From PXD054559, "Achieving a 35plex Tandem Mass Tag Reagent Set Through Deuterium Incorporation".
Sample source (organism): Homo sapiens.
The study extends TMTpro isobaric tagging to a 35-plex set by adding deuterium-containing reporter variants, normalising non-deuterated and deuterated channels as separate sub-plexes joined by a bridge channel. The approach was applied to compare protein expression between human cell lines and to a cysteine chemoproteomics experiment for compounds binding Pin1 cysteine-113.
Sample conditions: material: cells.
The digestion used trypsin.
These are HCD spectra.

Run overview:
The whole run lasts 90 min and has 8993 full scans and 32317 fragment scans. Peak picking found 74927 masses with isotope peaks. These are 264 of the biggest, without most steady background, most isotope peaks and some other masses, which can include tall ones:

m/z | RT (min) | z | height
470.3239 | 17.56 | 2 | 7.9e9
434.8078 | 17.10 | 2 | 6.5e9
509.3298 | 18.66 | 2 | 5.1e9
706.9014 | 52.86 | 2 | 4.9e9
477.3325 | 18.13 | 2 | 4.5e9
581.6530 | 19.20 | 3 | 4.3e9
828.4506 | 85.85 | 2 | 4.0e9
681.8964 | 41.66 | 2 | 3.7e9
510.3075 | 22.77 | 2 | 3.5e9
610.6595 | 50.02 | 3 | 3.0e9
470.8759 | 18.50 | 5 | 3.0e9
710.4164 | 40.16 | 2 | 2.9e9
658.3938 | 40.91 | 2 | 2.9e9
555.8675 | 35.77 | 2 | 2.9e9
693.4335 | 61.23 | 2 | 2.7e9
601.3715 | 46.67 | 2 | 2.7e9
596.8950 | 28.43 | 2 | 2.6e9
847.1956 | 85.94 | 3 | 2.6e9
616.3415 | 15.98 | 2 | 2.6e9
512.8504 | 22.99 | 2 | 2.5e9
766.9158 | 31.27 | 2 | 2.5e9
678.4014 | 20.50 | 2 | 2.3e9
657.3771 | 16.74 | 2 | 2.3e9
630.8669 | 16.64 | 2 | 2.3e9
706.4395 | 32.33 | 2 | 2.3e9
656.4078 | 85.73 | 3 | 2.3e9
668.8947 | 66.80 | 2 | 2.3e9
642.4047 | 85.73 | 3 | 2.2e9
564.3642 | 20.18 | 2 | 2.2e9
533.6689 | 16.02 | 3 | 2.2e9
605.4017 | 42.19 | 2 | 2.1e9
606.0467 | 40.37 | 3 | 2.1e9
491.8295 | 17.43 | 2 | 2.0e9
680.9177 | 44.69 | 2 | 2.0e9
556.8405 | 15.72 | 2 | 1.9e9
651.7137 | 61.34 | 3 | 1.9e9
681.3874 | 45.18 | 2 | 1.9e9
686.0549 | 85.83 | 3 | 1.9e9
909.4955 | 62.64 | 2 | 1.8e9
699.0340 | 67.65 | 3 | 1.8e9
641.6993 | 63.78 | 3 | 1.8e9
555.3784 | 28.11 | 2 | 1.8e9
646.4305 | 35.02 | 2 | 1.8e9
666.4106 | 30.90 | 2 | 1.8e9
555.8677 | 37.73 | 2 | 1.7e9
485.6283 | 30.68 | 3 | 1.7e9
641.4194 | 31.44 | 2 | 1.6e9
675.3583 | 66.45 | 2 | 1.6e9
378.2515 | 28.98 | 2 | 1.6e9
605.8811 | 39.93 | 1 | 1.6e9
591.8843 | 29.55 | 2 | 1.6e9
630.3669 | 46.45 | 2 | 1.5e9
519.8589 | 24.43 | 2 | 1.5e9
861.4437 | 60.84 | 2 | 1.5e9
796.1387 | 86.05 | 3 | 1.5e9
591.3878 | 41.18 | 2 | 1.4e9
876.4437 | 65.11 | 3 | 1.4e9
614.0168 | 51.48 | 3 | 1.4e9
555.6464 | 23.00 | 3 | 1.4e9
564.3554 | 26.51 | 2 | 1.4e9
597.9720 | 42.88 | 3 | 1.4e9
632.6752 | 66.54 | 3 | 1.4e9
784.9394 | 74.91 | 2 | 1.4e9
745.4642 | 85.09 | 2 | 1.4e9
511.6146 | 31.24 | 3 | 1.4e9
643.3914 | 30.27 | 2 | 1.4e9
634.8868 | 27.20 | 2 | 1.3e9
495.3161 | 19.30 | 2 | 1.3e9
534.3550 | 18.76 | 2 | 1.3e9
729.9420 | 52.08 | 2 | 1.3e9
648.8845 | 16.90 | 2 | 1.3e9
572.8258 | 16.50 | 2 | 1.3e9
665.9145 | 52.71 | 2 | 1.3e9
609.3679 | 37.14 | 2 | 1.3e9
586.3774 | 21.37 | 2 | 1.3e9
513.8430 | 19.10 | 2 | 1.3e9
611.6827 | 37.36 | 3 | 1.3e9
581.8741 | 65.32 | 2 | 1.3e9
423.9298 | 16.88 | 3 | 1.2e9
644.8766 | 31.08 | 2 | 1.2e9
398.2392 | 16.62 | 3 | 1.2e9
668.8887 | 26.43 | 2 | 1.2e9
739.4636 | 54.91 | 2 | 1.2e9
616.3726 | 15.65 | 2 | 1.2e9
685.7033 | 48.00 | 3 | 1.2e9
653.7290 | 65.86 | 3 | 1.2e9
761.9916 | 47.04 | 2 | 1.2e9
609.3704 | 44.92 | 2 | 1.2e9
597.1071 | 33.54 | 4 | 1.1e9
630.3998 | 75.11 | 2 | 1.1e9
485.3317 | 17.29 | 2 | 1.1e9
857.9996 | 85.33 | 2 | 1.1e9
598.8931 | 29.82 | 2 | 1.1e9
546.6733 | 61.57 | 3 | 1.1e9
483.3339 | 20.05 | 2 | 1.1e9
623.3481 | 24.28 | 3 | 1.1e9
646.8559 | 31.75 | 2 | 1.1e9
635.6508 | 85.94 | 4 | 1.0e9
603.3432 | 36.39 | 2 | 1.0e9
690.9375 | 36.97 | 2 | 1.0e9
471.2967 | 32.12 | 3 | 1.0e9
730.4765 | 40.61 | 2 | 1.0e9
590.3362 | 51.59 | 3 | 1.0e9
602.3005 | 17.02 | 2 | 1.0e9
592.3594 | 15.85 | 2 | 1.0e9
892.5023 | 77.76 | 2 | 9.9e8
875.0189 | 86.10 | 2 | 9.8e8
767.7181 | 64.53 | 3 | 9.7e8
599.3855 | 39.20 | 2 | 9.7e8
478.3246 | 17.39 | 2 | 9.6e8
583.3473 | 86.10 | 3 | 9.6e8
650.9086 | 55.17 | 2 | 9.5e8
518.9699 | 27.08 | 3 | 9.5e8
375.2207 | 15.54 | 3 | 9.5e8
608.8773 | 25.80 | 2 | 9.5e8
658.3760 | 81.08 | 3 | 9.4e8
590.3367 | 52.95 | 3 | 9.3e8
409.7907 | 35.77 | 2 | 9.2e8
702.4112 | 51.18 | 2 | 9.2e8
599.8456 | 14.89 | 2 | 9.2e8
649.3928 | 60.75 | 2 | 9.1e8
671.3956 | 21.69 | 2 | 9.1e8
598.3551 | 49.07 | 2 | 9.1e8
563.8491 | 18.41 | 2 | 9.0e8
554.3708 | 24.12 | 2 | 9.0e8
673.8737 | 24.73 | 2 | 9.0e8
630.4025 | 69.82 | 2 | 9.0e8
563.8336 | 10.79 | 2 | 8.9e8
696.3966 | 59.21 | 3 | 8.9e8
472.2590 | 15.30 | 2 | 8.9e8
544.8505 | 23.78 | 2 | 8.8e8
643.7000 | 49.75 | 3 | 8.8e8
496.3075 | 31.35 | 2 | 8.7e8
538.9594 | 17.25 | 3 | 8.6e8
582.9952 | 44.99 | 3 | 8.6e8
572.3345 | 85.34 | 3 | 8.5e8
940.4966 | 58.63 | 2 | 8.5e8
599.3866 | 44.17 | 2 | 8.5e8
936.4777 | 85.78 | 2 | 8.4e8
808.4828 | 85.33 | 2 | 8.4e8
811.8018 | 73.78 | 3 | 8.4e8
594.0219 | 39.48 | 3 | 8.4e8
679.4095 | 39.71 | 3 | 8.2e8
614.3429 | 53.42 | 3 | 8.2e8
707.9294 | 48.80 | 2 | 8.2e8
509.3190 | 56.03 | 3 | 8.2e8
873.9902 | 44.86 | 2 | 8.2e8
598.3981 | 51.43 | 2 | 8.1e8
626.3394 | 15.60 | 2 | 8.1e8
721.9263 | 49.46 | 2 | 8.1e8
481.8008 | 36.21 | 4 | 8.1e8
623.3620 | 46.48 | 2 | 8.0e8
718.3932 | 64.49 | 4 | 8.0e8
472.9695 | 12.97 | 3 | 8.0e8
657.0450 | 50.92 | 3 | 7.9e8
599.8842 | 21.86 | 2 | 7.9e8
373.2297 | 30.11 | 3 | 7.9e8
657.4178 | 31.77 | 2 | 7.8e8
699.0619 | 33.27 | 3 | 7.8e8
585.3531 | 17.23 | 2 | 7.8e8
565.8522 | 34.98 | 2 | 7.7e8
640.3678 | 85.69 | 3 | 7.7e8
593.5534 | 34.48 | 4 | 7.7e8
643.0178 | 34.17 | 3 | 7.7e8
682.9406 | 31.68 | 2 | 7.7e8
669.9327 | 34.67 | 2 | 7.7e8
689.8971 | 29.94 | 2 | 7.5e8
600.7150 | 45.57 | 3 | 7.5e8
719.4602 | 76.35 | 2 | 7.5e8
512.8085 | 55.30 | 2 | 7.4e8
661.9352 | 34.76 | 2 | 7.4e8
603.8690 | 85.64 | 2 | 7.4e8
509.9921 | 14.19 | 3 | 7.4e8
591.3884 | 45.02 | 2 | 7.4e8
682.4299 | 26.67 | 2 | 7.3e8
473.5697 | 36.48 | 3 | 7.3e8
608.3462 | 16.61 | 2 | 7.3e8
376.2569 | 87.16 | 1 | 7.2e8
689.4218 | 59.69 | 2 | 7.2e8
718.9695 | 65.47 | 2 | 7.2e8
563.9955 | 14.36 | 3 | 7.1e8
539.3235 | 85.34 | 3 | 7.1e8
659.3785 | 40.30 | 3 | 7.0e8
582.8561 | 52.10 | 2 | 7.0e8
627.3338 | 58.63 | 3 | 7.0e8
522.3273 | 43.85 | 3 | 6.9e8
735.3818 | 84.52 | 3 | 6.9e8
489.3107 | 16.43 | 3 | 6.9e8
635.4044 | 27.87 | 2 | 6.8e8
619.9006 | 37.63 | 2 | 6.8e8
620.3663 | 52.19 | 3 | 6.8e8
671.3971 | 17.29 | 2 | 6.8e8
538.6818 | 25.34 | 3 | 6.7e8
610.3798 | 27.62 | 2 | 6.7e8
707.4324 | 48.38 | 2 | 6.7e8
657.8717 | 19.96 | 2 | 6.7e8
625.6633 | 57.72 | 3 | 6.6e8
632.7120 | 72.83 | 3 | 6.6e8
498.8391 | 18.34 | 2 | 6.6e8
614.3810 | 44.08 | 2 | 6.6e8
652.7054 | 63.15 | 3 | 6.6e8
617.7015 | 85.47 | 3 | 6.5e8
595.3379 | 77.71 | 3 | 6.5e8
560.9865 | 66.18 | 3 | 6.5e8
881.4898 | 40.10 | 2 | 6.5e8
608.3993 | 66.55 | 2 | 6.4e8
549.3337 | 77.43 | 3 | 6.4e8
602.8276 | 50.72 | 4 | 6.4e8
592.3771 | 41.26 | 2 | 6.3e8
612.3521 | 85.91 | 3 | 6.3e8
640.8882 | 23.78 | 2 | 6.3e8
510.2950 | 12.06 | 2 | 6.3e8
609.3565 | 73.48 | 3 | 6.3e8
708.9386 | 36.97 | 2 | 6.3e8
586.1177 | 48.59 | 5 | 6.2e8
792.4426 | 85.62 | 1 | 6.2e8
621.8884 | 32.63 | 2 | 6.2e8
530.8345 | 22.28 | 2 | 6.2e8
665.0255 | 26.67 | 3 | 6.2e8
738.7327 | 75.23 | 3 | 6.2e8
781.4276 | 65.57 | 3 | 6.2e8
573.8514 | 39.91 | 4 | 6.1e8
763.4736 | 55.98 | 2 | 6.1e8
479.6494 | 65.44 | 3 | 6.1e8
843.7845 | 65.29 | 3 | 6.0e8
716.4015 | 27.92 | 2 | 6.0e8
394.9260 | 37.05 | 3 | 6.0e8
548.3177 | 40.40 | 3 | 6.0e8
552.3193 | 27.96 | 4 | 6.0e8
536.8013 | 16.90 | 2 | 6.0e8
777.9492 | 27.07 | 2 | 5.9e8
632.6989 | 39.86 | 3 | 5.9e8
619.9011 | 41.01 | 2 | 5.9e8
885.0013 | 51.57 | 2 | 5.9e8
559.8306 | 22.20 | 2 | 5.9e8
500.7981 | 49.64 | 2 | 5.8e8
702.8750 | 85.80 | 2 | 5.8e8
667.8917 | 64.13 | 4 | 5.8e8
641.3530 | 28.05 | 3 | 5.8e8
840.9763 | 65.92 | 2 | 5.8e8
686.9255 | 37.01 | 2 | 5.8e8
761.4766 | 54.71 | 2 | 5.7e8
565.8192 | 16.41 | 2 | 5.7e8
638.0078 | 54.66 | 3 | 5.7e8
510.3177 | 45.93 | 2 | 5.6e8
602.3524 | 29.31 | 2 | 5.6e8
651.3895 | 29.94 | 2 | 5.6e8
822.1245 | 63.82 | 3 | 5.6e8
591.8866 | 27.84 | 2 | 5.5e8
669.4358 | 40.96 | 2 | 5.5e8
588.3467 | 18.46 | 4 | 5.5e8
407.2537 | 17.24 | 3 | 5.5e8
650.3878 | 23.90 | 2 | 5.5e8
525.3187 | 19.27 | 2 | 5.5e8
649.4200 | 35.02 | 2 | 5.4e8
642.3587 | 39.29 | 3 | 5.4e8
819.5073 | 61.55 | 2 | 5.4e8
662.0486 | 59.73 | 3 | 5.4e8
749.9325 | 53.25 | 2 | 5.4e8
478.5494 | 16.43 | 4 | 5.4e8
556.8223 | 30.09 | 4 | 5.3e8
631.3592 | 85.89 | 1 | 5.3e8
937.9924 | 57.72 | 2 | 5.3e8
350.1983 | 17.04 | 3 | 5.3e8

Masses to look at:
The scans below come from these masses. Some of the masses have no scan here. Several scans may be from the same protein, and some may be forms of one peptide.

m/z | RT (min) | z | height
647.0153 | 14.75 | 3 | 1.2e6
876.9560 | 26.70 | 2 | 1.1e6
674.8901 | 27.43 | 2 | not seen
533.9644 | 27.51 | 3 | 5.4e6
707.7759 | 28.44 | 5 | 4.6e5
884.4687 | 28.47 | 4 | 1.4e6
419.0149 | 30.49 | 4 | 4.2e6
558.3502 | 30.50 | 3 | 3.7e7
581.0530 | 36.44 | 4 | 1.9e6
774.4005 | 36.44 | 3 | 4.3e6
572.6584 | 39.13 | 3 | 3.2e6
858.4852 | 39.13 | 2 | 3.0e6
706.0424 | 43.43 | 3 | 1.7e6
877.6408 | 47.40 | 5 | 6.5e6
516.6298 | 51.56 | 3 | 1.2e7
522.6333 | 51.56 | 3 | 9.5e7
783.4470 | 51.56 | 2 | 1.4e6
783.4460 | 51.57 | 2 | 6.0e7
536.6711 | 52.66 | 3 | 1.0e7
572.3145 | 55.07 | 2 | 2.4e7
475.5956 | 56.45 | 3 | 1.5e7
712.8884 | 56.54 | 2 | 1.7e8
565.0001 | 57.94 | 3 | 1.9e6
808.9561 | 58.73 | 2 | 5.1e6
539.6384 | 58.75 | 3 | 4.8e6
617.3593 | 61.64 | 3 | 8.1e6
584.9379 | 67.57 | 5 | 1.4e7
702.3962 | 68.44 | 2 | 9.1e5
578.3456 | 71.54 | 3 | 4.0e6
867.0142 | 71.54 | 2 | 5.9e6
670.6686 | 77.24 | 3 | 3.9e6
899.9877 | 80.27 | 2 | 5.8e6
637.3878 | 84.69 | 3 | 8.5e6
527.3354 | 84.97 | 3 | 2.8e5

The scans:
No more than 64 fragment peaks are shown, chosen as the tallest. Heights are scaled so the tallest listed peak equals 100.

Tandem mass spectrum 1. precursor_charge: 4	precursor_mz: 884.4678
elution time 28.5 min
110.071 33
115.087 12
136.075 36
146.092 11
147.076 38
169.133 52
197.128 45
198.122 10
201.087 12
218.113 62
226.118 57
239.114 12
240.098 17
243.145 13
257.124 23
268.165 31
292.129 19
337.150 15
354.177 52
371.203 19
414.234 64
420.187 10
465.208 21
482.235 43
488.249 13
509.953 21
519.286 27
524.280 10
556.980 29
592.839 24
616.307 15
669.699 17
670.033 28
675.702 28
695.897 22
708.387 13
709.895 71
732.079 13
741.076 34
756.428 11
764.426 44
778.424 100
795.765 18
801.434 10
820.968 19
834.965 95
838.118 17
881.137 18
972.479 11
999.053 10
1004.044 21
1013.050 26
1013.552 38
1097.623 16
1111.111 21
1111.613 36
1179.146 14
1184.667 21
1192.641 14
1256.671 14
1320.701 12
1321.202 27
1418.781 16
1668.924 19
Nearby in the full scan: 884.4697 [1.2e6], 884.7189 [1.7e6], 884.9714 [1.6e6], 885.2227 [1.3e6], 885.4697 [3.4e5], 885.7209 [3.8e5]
Plausible peptides:
1. [TMTpro]-RPLEQQQPHHIPTSAPVYQQPQQQPVAQ	probable
Fragment matches:
110.071  imm H
136.075  imm Y
147.076  y1
169.133  int. PV-CO
197.128  int. PV
198.122  int. QP-CO
201.087  y2-NH3
218.113  y2
226.118  int. QP
257.124  int. QQ
268.165  int. APV
292.129  int. YQ
354.177  int. QQP
414.234  y4
420.187  int. YQQ
482.235  int. QQQP
488.249  int. PVYQ
519.286  b10+++
556.980  b11+++
592.839  b7++
616.307  int. PVYQQ
675.702  b15+++
709.895  b9++
741.076  b17+++
778.424  b10++
834.965  b11++
838.118  b19+++
1004.044  b15-H2O++
1013.050  b15++
1013.552  b15++ M+1
1111.111  b17++
1111.613  b17++ M+1
1184.667  b7
1192.641  b18++
1256.671  b19++
1320.701  b20++
1321.202  b20++ M+1
1418.781  b9
1668.924  b11

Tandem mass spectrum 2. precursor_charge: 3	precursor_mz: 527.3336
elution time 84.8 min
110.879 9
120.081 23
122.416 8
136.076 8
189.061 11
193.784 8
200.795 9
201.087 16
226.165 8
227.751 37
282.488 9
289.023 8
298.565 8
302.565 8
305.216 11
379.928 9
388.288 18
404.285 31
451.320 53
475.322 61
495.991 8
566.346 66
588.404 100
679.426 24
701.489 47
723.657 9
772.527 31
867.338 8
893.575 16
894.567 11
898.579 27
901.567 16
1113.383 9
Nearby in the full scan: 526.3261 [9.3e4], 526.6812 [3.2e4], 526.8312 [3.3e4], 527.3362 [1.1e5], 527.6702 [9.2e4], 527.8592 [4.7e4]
Plausible peptides:
1. [TMTpro]-VAILAELDK[TMTpro]	secure
Fragment matches:
201.087  int. AE
226.165  y1++
305.216  whole tag
404.285  b1
451.320  y1
475.322  b2
566.346  y2
588.404  b3
679.426  y3
701.489  b4
772.527  b5
901.567  b6

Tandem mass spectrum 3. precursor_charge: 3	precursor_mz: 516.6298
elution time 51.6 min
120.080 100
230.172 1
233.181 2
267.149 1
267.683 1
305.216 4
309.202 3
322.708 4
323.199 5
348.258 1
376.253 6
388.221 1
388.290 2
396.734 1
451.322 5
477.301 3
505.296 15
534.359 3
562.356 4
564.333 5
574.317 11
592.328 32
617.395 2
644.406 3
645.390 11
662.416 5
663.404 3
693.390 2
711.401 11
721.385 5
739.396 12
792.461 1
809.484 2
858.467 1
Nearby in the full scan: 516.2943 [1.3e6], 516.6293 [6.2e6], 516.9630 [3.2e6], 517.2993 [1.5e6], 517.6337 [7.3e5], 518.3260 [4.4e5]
Plausible peptides:
1. [TMTpro]-AESFFQT[Dehydrated]K[TMTpro]	probable
Fragment matches:
120.080  imm F
267.683  y2++
305.216  whole tag
322.708  y3-H2O++
323.199  y3-NH3++
348.258  a1
376.253  b1
396.734  y4-NH3++
451.322  y1
477.301  a2
505.296  b2
534.359  y2
564.333  a3
574.317  b3-H2O
592.328  b3
644.406  y3-H2O
645.390  y3-NH3
662.416  y3
711.401  a4
721.385  b4-H2O
739.396  b4
792.461  y4-NH3
809.484  y4

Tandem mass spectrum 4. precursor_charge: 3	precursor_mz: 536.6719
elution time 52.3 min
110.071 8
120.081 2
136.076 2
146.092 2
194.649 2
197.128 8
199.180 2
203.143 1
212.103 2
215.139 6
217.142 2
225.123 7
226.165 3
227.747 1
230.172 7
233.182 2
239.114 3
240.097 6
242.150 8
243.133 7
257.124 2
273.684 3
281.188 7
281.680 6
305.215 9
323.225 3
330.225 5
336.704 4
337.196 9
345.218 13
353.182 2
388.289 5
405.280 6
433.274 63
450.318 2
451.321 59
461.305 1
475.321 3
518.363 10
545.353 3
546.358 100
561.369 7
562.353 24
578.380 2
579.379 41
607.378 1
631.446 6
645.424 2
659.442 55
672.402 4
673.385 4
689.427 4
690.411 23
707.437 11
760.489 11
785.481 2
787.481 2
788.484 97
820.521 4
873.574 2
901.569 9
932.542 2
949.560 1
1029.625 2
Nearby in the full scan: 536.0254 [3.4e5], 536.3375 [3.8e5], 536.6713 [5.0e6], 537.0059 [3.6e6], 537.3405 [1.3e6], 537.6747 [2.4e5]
Plausible peptides:
1. [TMTpro]-QLLELQQK[TMTpro]	secure
Fragment matches:
215.139  int. LE-CO
225.123  int. LE-H2O
226.165  y1++
242.150  int. LQ
243.133  int. LE
257.124  int. QQ
281.680  y2-NH3++
305.215  whole tag
405.280  a1
433.274  b1
451.321  y1
518.363  a2
546.358  b2
561.369  y2-H2O
562.353  y2-NH3
579.379  y2
631.446  a3
659.442  b3
689.427  y3-H2O
690.411  y3-NH3
707.437  y3
760.489  a4
788.484  b4
820.521  y4
873.574  a5
901.569  b5
932.542  y5-NH3
949.560  y5
1029.625  b6

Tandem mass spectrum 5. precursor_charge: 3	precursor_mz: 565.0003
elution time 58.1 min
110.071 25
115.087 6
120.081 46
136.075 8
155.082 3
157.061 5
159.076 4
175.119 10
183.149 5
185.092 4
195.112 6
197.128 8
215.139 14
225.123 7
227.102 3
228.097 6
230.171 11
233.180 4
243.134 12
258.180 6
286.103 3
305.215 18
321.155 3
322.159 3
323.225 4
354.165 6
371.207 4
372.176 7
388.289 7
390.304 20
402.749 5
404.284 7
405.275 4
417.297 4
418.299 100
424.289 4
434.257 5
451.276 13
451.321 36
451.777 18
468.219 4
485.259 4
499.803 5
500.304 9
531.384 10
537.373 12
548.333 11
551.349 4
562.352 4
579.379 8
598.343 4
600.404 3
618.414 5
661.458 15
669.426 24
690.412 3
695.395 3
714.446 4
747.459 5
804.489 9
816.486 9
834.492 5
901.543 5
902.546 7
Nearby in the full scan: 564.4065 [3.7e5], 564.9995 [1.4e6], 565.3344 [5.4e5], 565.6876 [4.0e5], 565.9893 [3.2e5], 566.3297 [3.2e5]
Plausible peptides:
1. ELELLPPPPQQK[TMTpro]	secure
Fragment matches:
215.139  a2
225.123  b2-H2O
243.134  b2
305.215  whole tag
354.165  b3-H2O
372.176  b3
402.749  y4++
451.276  y5++
451.321  y1
485.259  b4
499.803  y6++
548.333  y7++
562.352  y2-NH3
579.379  y2
598.343  b5
690.412  y3-NH3
695.395  b6
804.489  y4
901.543  y5

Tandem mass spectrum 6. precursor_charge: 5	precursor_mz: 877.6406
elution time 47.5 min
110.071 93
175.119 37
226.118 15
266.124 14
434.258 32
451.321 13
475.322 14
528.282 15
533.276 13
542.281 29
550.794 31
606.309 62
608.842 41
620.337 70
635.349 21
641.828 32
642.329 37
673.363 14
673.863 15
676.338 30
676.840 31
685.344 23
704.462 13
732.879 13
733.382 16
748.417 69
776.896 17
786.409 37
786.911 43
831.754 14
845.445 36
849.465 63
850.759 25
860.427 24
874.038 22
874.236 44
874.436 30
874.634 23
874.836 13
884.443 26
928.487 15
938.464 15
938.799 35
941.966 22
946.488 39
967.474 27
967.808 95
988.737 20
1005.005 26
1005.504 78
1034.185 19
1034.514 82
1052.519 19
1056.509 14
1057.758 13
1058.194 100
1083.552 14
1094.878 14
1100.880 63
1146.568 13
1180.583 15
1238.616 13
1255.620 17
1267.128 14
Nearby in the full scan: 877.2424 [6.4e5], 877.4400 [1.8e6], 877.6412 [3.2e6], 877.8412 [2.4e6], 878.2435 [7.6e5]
Plausible peptides:
1. [TMTpro]-EWPQTHQASISYTGPTERPPNEPEETPVQRPSLYR picked at isotope +2	favoured
2. [TMTpro]-EWPQTHQASISYTGPTERPPN[Deamidated]EPEETPVQRPSLYR picked at isotope +1	outside chance
The 1 Da shift has two readings: isotope or deamidation.
Fragment matches (top candidate):
110.071  imm H
175.119  y1
226.118  int. PQ
266.124  int. HQ
434.258  b1
533.276  b6-H2O++
542.281  b6++
606.309  b7++
608.842  y10++
620.337  b2
635.349  y5
641.828  b8++
642.329  b8++ M+1
673.363  y11++
673.863  y11++ M+1
676.338  b9-H2O++
676.840  b9-H2O++ M+1
685.344  b9++
732.879  b10-H2O++
733.382  b10-H2O++ M+1
786.409  y13++
786.911  y13++ M+1
845.445  b4
928.487  b5-H2O
938.464  y24+++
938.799  y24+++ M+1
946.488  b5
967.474  y25+++
967.808  y25+++ M+1
1005.005  y17++
1005.504  y17++ M+1
1034.185  y27+++
1034.514  y27+++ M+1
1083.552  b6

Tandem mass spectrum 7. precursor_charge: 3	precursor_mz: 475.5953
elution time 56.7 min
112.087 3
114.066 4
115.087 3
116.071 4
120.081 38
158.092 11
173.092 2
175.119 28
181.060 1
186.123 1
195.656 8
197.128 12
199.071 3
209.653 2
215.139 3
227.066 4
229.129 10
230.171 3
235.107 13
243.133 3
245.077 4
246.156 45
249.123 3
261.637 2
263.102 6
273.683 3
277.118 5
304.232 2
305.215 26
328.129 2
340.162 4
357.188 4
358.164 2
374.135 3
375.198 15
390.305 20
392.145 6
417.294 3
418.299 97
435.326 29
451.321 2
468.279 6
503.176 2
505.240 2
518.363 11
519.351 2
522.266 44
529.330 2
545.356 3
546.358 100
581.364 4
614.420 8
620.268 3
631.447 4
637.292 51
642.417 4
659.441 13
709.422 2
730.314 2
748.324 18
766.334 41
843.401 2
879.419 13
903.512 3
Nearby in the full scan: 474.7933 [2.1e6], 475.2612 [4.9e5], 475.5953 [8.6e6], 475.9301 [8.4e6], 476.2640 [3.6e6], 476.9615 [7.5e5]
Plausible peptides:
1. [TMTpro]-LQIEDFEAR	secure
Fragment matches:
112.087  imm R-NH3
120.081  imm F
158.092  y1-NH3
175.119  y1
215.139  int. IE-CO
227.066  int. ED-H2O
229.129  y2-NH3
235.107  int. DF-CO
243.133  int. IE
245.077  int. ED
246.156  y2
249.123  int. FE-CO
261.637  y4++
263.102  int. DF
277.118  int. FE
305.215  whole tag
357.188  y3-H2O
374.135  int. EDF-H2O
375.198  y3
390.305  a1
392.145  int. EDF
418.299  b1
505.240  y4-NH3
518.363  a2
522.266  y4
529.330  b2-NH3
546.358  b2
620.268  y5-NH3
631.447  a3
637.292  y5
642.417  b3-NH3
659.441  b3
748.324  y6-H2O
766.334  y6
879.419  y7
903.512  b5

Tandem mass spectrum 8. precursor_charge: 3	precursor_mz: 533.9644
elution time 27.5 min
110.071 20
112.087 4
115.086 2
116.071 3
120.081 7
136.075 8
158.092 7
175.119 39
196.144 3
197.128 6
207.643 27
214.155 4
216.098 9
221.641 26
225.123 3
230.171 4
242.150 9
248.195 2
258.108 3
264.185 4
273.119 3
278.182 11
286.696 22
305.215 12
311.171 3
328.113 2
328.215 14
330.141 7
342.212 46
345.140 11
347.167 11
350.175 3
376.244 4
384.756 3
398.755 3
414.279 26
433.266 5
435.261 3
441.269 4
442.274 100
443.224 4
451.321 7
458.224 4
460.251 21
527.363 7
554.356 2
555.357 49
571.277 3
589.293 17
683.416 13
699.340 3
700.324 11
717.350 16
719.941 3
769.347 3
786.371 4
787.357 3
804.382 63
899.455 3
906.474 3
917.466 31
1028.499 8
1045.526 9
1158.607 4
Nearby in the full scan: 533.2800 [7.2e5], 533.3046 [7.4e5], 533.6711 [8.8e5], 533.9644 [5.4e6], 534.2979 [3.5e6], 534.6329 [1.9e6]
Plausible peptides:
1. [TMTpro]-HLQISQEIGDR	secure
Fragment matches:
110.071  imm H
112.087  imm R-NH3
158.092  y1-NH3
175.119  y1
214.155  int. LQ-CO
216.098  int. SQ
221.641  b1++
242.150  int. LQ
258.108  int. QE
273.119  y2-NH3
278.182  b2++
305.215  whole tag
330.141  y3-NH3
342.212  b3++
345.140  int. SQE
347.167  y3
350.175  y6-H2O++
398.755  b4++
414.279  a1
433.266  b5-H2O++
442.274  b1
443.224  y4-NH3
458.224  int. ISQE
460.251  y4
527.363  a2
555.357  b2
571.277  y5-H2O
589.293  y5
683.416  b3
699.340  y6-H2O
700.324  y6-NH3
717.350  y6
786.371  y7-H2O
787.357  y7-NH3
804.382  y7
899.455  y8-H2O
917.466  y8
1028.499  y9-NH3
1045.526  y9
1158.607  y10

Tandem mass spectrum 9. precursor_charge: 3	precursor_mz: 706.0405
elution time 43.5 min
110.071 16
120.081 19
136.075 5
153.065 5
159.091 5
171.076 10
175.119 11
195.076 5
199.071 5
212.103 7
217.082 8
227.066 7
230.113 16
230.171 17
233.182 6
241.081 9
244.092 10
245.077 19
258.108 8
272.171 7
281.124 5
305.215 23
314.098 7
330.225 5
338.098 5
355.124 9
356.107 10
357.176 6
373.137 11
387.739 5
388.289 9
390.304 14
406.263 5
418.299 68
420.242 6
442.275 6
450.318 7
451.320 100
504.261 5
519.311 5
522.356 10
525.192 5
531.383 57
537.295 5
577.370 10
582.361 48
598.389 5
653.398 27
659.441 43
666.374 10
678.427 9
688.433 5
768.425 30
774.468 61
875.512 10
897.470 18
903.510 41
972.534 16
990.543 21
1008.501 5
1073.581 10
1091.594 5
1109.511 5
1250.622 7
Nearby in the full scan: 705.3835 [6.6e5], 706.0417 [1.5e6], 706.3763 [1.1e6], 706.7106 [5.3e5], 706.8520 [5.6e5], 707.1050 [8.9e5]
Plausible peptides:
1. [TMTpro]-IIQDESTQEDAMK[TMTpro]	secure
Fragment matches:
199.071  int. ES-H2O
212.103  int. TQ-H2O
217.082  int. ES
227.066  int. DE-H2O
230.113  int. TQ
244.092  int. QD
245.077  int. DE
258.108  int. QE
305.215  whole tag
355.124  int. QDE-H2O
357.176  int. IQD
373.137  int. QDE
390.304  a1
418.299  b1
451.320  y1
504.261  y6-H2O++
531.383  b2
582.361  y2
653.398  y3
659.441  b3
768.425  y4
774.468  b4
875.512  a5
897.470  y5
903.510  b5
972.534  b6-H2O
990.543  b6
1008.501  y6-NH3
1073.581  b7-H2O
1091.594  b7

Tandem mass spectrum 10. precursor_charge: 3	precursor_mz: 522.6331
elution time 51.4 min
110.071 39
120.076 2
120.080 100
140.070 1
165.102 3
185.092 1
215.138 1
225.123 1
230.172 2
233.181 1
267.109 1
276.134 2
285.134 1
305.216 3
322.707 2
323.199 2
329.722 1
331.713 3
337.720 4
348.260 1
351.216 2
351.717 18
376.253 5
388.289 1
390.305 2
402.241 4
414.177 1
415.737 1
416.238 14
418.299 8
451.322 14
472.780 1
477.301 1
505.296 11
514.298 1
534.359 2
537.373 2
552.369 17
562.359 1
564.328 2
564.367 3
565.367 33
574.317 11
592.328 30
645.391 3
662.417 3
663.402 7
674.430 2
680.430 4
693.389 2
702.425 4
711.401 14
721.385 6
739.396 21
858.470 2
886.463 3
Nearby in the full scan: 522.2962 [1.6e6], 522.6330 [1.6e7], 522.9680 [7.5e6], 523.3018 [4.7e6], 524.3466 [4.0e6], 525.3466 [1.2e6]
Against scan 3, this peptide measures about 18.01 Da heavier. Shared peaks include that scan's b1, b2, b3, b4 and y1. Moved by the same mass: that scan's y2 to 552.369, y3 to 680.430.
Plausible peptides:
1. [TMTpro]-AESFFQTK[TMTpro]	secure
Fragment matches:
120.080  imm F
276.134  int. FQ
305.216  whole tag
331.713  y3-H2O++
348.260  a1
376.253  b1
451.322  y1
477.301  a2
505.296  b2
534.359  y2-H2O
552.369  y2
564.328  a3
574.317  b3-H2O
592.328  b3
662.417  y3-H2O
663.402  y3-NH3
680.430  y3
711.401  a4
721.385  b4-H2O
739.396  b4
858.470  a5
886.463  b5

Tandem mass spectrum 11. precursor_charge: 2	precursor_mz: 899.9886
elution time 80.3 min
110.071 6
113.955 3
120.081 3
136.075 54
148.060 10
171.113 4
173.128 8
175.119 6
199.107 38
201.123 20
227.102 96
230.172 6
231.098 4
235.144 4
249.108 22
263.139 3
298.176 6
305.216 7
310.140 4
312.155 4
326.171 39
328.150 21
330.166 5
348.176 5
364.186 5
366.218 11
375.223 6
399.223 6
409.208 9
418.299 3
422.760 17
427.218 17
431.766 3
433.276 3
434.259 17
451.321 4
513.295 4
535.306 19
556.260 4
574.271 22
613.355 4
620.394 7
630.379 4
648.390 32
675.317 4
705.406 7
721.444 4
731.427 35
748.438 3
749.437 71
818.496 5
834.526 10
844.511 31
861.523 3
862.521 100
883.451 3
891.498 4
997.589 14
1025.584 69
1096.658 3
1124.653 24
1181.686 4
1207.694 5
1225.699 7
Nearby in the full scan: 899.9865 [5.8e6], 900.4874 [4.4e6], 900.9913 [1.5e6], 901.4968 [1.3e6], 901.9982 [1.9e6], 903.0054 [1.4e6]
Plausible peptides:
1. [TMTpro]-ETLTLYVTPEVTE	secure
Fragment matches:
136.075  imm Y
148.060  y1
171.113  int. TP-CO
173.128  int. VT-CO
199.107  int. TP
201.123  int. VT
227.102  int. PE
231.098  y2-H2O
235.144  int. YV-CO
249.108  y2
263.139  int. YV
298.176  int. VTP
305.216  whole tag
310.140  int. TPE-H2O
326.171  int. PEV
328.150  int. TPE
330.166  y3-H2O
348.176  y3
364.186  int. YVT
427.218  int. VTPE
434.259  b1
535.306  b2
556.260  y5-H2O
574.271  y5
620.394  a3
630.379  b3-H2O
648.390  b3
675.317  y6
721.444  a4
731.427  b4-H2O
749.437  b4
834.526  a5
844.511  b5-H2O
862.521  b5
997.589  a6
1025.584  b6
1096.658  a7
1124.653  b7
1207.694  b8-H2O
1225.699  b8

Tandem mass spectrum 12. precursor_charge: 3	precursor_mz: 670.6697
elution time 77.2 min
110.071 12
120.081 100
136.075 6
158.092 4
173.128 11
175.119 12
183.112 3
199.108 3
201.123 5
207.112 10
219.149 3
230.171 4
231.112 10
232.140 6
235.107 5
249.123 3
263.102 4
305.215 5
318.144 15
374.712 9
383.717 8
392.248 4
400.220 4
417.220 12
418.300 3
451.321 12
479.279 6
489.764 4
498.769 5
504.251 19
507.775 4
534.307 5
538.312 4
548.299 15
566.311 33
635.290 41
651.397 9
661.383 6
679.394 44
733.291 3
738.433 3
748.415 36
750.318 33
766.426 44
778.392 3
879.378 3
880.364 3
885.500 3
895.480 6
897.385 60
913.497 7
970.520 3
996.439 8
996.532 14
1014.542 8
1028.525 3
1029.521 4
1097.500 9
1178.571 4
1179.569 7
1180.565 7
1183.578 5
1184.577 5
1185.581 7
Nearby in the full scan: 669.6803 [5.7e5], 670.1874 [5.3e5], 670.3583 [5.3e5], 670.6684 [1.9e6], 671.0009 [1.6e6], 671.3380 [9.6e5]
Plausible peptides:
1. [TMTpro]-SSSLSFTVFDMSGQGR	secure
Fragment matches:
120.081  imm F
158.092  y1-NH3
173.128  int. SL-CO
175.119  y1
183.112  int. SL-H2O
201.123  int. SL
207.112  int. SF-CO
231.112  int. FT-H2O
232.140  y2
235.107  int. SF
249.123  int. FT
263.102  int. FD
305.215  whole tag
392.248  b1
417.220  y4
479.279  b2
504.251  y5
538.312  a3
548.299  b3-H2O
566.311  b3
635.290  y6
651.397  a4
661.383  b4-H2O
679.394  b4
733.291  y7-NH3
738.433  a5
748.415  b5-H2O
750.318  y7
766.426  b5
879.378  y8-H2O
880.364  y8-NH3
885.500  a6
895.480  b6-H2O
897.385  y8
913.497  b6
996.532  b7-H2O
1014.542  b7
1097.500  y10

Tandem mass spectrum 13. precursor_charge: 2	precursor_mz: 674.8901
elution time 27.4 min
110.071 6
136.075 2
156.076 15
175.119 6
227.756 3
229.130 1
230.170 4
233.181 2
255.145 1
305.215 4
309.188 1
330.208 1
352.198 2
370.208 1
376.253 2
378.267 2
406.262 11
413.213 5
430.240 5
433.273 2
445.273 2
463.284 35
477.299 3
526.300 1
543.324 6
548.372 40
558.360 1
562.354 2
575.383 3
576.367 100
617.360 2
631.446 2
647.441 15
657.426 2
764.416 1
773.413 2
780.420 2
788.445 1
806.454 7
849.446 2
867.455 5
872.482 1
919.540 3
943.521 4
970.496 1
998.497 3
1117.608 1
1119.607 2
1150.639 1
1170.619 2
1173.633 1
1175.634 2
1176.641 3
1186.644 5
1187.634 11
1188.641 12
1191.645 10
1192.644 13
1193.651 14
Plausible peptides:
1. [TMTpro]-TAVTELPSAR	secure
Fragment matches:
175.119  y1
229.130  y2-NH3
305.215  whole tag
378.267  a1
406.262  b1
413.213  y4-NH3
430.240  y4
477.299  b2
526.300  y5-NH3
543.324  y5
548.372  a3
558.360  b3-H2O
576.367  b3
773.413  y7
788.445  b5-H2O
806.454  b5
872.482  y8
919.540  b6
943.521  y9

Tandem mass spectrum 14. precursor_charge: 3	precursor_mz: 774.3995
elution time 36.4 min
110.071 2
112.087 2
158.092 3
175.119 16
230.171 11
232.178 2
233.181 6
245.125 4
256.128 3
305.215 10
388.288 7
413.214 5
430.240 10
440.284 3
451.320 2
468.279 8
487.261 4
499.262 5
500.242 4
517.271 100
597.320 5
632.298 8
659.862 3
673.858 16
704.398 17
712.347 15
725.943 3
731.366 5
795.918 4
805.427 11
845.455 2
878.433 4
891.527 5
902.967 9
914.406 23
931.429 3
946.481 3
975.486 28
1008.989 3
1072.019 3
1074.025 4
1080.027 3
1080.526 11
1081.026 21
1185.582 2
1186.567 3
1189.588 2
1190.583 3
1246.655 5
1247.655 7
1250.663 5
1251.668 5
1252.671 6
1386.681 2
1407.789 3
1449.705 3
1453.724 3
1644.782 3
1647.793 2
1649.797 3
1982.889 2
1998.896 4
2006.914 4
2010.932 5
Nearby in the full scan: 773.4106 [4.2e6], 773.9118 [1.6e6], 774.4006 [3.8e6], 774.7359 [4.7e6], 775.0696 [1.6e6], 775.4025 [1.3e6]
Plausible peptides:
1. [TMTpro]-YEDSDK[TMTpro]PFVDSPASR	secure
Fragment matches:
112.087  imm R-NH3
158.092  y1-NH3
175.119  y1
245.125  y2-NH3
256.128  int. SPA
305.215  whole tag
413.214  y4-NH3
430.240  y4
440.284  a1
468.279  b1
499.262  y5-H2O
500.242  y5-NH3
517.271  y5
597.320  b2
632.298  y6
673.858  b6++
704.398  y10++
712.347  b3
731.366  y7
795.918  b8++
805.427  y12++
845.455  b9++
878.433  y8
902.967  b10++
914.406  b5
946.481  b11++
975.486  y9
1407.789  y10

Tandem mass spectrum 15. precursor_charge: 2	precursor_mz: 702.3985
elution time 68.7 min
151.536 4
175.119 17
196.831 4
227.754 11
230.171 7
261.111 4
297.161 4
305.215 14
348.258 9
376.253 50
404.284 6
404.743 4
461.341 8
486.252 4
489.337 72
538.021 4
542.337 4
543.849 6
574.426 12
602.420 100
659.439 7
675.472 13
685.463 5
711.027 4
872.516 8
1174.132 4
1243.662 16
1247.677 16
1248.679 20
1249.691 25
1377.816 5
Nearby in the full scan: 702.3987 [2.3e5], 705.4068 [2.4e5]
Plausible peptides: not identified

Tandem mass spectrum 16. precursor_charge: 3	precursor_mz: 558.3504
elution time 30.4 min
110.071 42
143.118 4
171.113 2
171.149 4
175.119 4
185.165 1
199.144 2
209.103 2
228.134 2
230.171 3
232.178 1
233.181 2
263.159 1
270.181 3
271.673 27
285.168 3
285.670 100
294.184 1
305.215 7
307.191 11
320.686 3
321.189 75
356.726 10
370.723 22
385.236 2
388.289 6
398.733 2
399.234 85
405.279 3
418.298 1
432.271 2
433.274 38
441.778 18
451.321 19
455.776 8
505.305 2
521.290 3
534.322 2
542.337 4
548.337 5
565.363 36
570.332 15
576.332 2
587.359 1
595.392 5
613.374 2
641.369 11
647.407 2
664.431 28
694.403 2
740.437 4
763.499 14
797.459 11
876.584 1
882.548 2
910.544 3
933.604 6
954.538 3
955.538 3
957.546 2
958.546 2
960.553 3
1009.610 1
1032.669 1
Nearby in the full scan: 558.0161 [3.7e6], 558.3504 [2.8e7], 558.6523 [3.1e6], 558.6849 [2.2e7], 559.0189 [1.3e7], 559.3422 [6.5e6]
Plausible peptides:
1. [TMTpro]-QHAVGIVVNK[TMTpro]	secure
Fragment matches:
110.071  imm H
143.118  int. AV-CO
171.113  int. AV
171.149  int. VV-CO
199.144  int. VV
209.103  int. HA
228.134  int. AVG
270.181  int. VGI
285.670  b2++
305.215  whole tag
321.189  b3++
370.723  b4++
399.234  b5++
405.279  a1
433.274  b1
451.321  y1
455.776  b6++
505.305  b7++
542.337  a2
548.337  y2-NH3
565.363  y2
570.332  b2
613.374  a3
641.369  b3
647.407  y3-NH3
664.431  y3
740.437  b4
763.499  y4
797.459  b5
876.584  y5
882.548  a6
910.544  b6
933.604  y6
1009.610  b7
1032.669  y7

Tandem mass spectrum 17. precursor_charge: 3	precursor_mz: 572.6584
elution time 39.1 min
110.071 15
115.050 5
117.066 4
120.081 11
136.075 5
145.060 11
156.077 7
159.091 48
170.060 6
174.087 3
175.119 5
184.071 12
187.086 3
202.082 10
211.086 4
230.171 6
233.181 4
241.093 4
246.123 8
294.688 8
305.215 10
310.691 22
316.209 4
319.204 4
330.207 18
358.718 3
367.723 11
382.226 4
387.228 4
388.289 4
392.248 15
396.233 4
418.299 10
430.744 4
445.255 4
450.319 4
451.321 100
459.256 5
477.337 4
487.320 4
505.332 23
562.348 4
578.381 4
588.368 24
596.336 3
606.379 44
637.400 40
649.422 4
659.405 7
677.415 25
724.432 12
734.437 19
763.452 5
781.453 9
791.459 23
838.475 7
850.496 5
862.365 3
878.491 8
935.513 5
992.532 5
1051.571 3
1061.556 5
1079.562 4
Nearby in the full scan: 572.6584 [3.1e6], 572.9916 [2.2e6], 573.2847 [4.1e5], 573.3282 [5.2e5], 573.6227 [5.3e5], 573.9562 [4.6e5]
Plausible peptides:
1. [TMTpro]-SLTAGGSGGSWK[TMTpro]	secure
Fragment matches:
115.050  int. GG
117.066  int. GS-CO
145.060  int. GS
159.091  imm W
184.071  int. GGS-H2O
202.082  int. GGS
305.215  whole tag
310.691  y2-NH3++
319.204  y2++
382.226  y4-H2O++
392.248  b1
451.321  y1
477.337  a2
487.320  b2-H2O
505.332  b2
578.381  a3
588.368  b3-H2O
606.379  b3
637.400  y2
649.422  a4
659.405  b4-H2O
677.415  b4
724.432  y3
734.437  b5
781.453  y4
791.459  b6
838.475  y5
850.496  a7
878.491  b7
935.513  b8
992.532  b9
1051.571  a10
1061.556  b10-H2O
1079.562  b10

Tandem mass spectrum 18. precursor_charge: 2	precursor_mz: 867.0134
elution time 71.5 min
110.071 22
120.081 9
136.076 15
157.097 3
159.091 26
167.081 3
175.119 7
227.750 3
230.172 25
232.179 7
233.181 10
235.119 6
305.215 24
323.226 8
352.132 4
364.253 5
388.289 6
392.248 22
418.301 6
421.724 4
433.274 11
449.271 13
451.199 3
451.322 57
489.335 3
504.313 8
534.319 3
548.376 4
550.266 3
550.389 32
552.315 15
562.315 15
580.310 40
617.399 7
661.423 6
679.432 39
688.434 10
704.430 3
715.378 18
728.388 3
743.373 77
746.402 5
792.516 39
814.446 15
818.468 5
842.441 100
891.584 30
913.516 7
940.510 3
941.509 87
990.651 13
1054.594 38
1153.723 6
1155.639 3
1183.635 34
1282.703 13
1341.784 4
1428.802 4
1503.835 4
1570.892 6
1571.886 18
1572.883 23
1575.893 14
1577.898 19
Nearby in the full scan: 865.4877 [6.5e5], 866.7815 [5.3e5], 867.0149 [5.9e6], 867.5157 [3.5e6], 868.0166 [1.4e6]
Plausible peptides:
1. [TMTpro]-SGMYVVIEVK[TMTpro]	secure
Fragment matches:
136.076  imm Y
305.215  whole tag
352.132  int. GMY
364.253  a1
392.248  b1
449.271  b2
451.199  int. GMYV
451.322  y1
550.389  y2
552.315  a3
580.310  b3
661.423  y3-H2O
679.432  y3
715.378  a4
743.373  b4
792.516  y4
814.446  a5
842.441  b5
891.584  y5
913.516  a6
941.509  b6
990.651  y6
1054.594  b7
1153.723  y7
1155.639  a8
1183.635  b8
1282.703  b9
1341.784  y9

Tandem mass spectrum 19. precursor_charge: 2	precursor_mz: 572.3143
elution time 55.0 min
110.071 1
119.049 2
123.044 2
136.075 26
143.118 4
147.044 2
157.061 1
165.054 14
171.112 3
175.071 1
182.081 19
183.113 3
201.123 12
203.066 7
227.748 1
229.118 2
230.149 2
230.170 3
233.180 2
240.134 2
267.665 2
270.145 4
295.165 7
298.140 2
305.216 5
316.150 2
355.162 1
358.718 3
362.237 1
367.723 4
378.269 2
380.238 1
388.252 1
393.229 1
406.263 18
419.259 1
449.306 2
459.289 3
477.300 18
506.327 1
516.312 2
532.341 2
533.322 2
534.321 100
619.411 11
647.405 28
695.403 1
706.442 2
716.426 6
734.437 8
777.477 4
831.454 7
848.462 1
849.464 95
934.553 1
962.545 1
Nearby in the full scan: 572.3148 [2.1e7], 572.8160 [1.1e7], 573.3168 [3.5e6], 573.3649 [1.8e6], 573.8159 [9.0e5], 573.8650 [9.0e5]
Plausible peptides:
1. [TMTpro]-TAGLSDLY	secure
Fragment matches:
136.075  imm Y
143.118  int. GL-CO
171.112  int. GL
175.071  int. SD-CO
182.081  y1
183.113  int. LS-H2O
201.123  int. LS
203.066  int. SD
229.118  int. DL
295.165  y2
298.140  int. LSD-H2O
305.216  whole tag
316.150  int. LSD
378.269  a1
406.263  b1
449.306  a2
459.289  b2-H2O
477.300  b2
506.327  a3
516.312  b3-H2O
534.321  b3
619.411  a4
647.405  b4
706.442  a5
716.426  b5-H2O
734.437  b5
831.454  b6-H2O
849.464  b6
934.553  a7
962.545  b7

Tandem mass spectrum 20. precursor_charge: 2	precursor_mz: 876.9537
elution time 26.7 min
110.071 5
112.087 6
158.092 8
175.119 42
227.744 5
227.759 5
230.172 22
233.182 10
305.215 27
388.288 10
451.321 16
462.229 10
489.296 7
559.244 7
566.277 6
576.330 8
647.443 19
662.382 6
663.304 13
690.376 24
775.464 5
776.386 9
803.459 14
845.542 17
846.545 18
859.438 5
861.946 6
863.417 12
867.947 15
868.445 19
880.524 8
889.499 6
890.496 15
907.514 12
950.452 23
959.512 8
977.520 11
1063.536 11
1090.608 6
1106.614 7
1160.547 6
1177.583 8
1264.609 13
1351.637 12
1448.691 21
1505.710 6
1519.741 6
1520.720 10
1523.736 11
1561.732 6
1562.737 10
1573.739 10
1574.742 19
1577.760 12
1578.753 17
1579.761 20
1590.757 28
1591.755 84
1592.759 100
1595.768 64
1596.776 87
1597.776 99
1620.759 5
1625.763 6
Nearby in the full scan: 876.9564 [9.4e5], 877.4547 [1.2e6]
Plausible peptides:
1. [TMTpro]-PSSNLSSLSNASER	secure
Fragment matches:
112.087  imm R-NH3
158.092  y1-NH3
175.119  y1
305.215  whole tag
462.229  y4
489.296  b2
559.244  y5-NH3
576.330  b3
662.382  a4
663.304  y6
690.376  b4
775.464  a5
776.386  y7
803.459  b5
863.417  y8
867.947  prec-H2O++
868.445  prec-NH3++
890.496  b6
950.452  y9
959.512  b7-H2O
977.520  b7
1063.536  y10
1090.608  b8
1160.547  y11-NH3
1177.583  y11
1264.609  y12
1351.637  y13

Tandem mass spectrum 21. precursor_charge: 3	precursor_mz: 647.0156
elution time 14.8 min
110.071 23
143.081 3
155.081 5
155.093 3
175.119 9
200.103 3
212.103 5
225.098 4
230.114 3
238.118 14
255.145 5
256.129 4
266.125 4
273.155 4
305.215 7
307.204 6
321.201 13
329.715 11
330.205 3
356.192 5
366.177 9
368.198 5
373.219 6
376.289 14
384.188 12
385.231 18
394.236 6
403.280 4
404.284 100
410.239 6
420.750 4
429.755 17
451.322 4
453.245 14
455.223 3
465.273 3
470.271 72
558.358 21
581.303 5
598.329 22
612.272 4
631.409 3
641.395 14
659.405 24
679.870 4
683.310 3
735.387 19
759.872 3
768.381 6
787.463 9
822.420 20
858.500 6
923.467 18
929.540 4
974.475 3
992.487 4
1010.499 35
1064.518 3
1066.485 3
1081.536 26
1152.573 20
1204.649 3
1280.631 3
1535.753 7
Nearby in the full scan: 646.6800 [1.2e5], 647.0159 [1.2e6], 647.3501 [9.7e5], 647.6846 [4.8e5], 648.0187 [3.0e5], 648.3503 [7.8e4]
Plausible peptides:
1. [TMTpro]-VPGTQAASTSHQPPTR	secure
Fragment matches:
110.071  imm H
143.081  int. AA
155.081  int. PG
175.119  y1
200.103  int. QA
212.103  int. TQ-H2O
225.098  int. SH
230.114  int. TQ
238.118  int. PGT-H2O
256.129  int. PGT
266.125  int. HQ
305.215  whole tag
356.192  y3-NH3
368.198  y6++
373.219  y3
376.289  a1
384.188  int. PGTQ
404.284  b1
453.245  y4-NH3
455.223  int. PGTQA
470.271  y4
558.358  b3
581.303  y5-NH3
598.329  y5
631.409  a4
641.395  b4-H2O
659.405  b4
735.387  y6
759.872  y15-NH3++
768.381  y15++
787.463  b5
822.420  y7
858.500  b6
923.467  y8
929.540  b7
992.487  y9-H2O
1010.499  y9
1064.518  y10-NH3
1081.536  y10
1152.573  y11
1204.649  b10
1280.631  y12
1535.753  y15

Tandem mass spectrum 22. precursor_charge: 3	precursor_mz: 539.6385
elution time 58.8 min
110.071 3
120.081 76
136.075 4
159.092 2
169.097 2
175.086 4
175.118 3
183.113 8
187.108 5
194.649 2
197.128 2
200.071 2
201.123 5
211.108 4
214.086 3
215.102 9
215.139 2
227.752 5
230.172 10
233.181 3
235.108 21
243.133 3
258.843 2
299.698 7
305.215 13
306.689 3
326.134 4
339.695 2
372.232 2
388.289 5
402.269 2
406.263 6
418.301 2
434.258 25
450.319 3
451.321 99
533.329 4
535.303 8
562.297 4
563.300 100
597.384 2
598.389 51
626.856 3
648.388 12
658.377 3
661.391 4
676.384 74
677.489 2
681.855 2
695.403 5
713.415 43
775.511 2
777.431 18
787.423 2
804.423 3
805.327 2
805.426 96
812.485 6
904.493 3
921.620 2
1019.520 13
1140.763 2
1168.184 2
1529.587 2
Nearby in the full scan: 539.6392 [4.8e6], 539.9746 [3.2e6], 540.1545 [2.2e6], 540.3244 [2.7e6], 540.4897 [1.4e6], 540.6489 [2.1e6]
Plausible peptides:
1. [TMTpro]-EELEVDFK[TMTpro]	secure
Fragment matches:
120.081  imm F
187.108  int. VD-CO
215.102  int. VD
215.139  int. EL-CO
243.133  int. EL
299.698  y2++
305.215  whole tag
406.263  a1
434.258  b1
451.321  y1
535.303  a2
563.300  b2
598.389  y2
648.388  a3
658.377  b3-H2O
676.384  b3
695.403  y3-H2O
713.415  y3
777.431  a4
787.423  b4-H2O
805.426  b4
812.485  y4
904.493  b5
1019.520  b6

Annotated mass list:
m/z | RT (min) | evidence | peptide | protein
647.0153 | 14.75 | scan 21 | [TMTpro]-VPGTQAASTSHQPPTR | N4BP1
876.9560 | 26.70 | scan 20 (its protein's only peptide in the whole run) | [TMTpro]-PSSNLSSLSNASER | BRD9 (rests on one peptide)
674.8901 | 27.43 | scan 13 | [TMTpro]-TAVTELPSAR | ZMYM6
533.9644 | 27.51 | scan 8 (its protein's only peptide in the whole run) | [TMTpro]-HLQISQEIGDR | GPSM1 (rests on one peptide)
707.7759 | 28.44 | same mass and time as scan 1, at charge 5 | [TMTpro]-RPLEQQQPHHIPTSAPVYQQPQQQPVAQ | LASP1
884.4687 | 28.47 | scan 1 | [TMTpro]-RPLEQQQPHHIPTSAPVYQQPQQQPVAQ | LASP1
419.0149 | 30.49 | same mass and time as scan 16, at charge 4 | [TMTpro]-QHAVGIVVNK[TMTpro] | RPL21
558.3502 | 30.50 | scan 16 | [TMTpro]-QHAVGIVVNK[TMTpro] | RPL21
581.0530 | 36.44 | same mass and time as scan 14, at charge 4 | [TMTpro]-YEDSDK[TMTpro]PFVDSPASR | PCF11
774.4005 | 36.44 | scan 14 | [TMTpro]-YEDSDK[TMTpro]PFVDSPASR | PCF11
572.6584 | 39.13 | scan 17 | [TMTpro]-SLTAGGSGGSWK[TMTpro] | APEH
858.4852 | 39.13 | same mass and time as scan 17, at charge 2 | [TMTpro]-SLTAGGSGGSWK[TMTpro] | APEH
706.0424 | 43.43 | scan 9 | [TMTpro]-IIQDESTQEDAMK[TMTpro] | ZMYM6
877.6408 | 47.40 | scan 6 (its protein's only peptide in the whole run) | [TMTpro]-EWPQTHQASISYTGPTERPPNEPEETPVQRPSLYR picked at isotope +2 (uncertain) | AGK (rests on one peptide)
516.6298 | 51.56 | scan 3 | [TMTpro]-AESFFQT[Dehydrated]K[TMTpro] | APEH
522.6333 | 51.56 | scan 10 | [TMTpro]-AESFFQTK[TMTpro] | APEH
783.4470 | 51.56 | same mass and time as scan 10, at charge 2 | [TMTpro]-AESFFQTK[TMTpro] | APEH
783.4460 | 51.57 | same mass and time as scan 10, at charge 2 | [TMTpro]-AESFFQTK[TMTpro] | APEH
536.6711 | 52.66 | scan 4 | [TMTpro]-QLLELQQK[TMTpro] | PCF11
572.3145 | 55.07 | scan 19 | [TMTpro]-TAGLSDLY | TSG101
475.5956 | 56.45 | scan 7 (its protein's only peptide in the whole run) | [TMTpro]-LQIEDFEAR | NDUFA13 (rests on one peptide)
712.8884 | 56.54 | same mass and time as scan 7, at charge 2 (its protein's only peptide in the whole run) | [TMTpro]-LQIEDFEAR | NDUFA13 (rests on one peptide)
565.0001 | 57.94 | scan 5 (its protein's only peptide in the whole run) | ELELLPPPPQQK[TMTpro] | CRNKL1 (rests on one peptide)
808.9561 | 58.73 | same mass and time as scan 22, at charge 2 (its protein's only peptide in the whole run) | [TMTpro]-EELEVDFK[TMTpro] | ZRANB1 (rests on one peptide)
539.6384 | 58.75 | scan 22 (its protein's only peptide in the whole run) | [TMTpro]-EELEVDFK[TMTpro] | ZRANB1 (rests on one peptide)
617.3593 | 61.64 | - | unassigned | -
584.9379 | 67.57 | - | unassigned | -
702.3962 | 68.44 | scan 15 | unassigned | -
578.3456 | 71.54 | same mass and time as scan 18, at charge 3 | [TMTpro]-SGMYVVIEVK[TMTpro] | GGCT
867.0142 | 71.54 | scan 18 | [TMTpro]-SGMYVVIEVK[TMTpro] | GGCT
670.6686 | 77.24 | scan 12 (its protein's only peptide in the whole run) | [TMTpro]-SSSLSFTVFDMSGQGR | ARL6 (rests on one peptide)
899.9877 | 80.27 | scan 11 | [TMTpro]-ETLTLYVTPEVTE | HTRA2
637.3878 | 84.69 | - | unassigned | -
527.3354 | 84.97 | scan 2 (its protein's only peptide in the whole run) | [TMTpro]-VAILAELDK[TMTpro] | INIP (rests on one peptide)

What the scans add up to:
- Scans 3, 10 and 17: 2 peptides of Acylamino-acid-releasing enzyme (APEH, P13798). These scans cover residues 173-180 and 400-411 of its 732 residues.
- Scans 4 and 14: 2 peptides of Pre-mRNA cleavage complex 2 protein Pcf11 (PCF11, O94913). These scans cover residues 214-221 and 718-732 of its 1555 residues.
- Scans 9 and 13: 2 peptides of Zinc finger MYM-type protein 6 (ZMYM6, O95789). These scans cover residues 612-621 and 661-673 of its 1325 residues.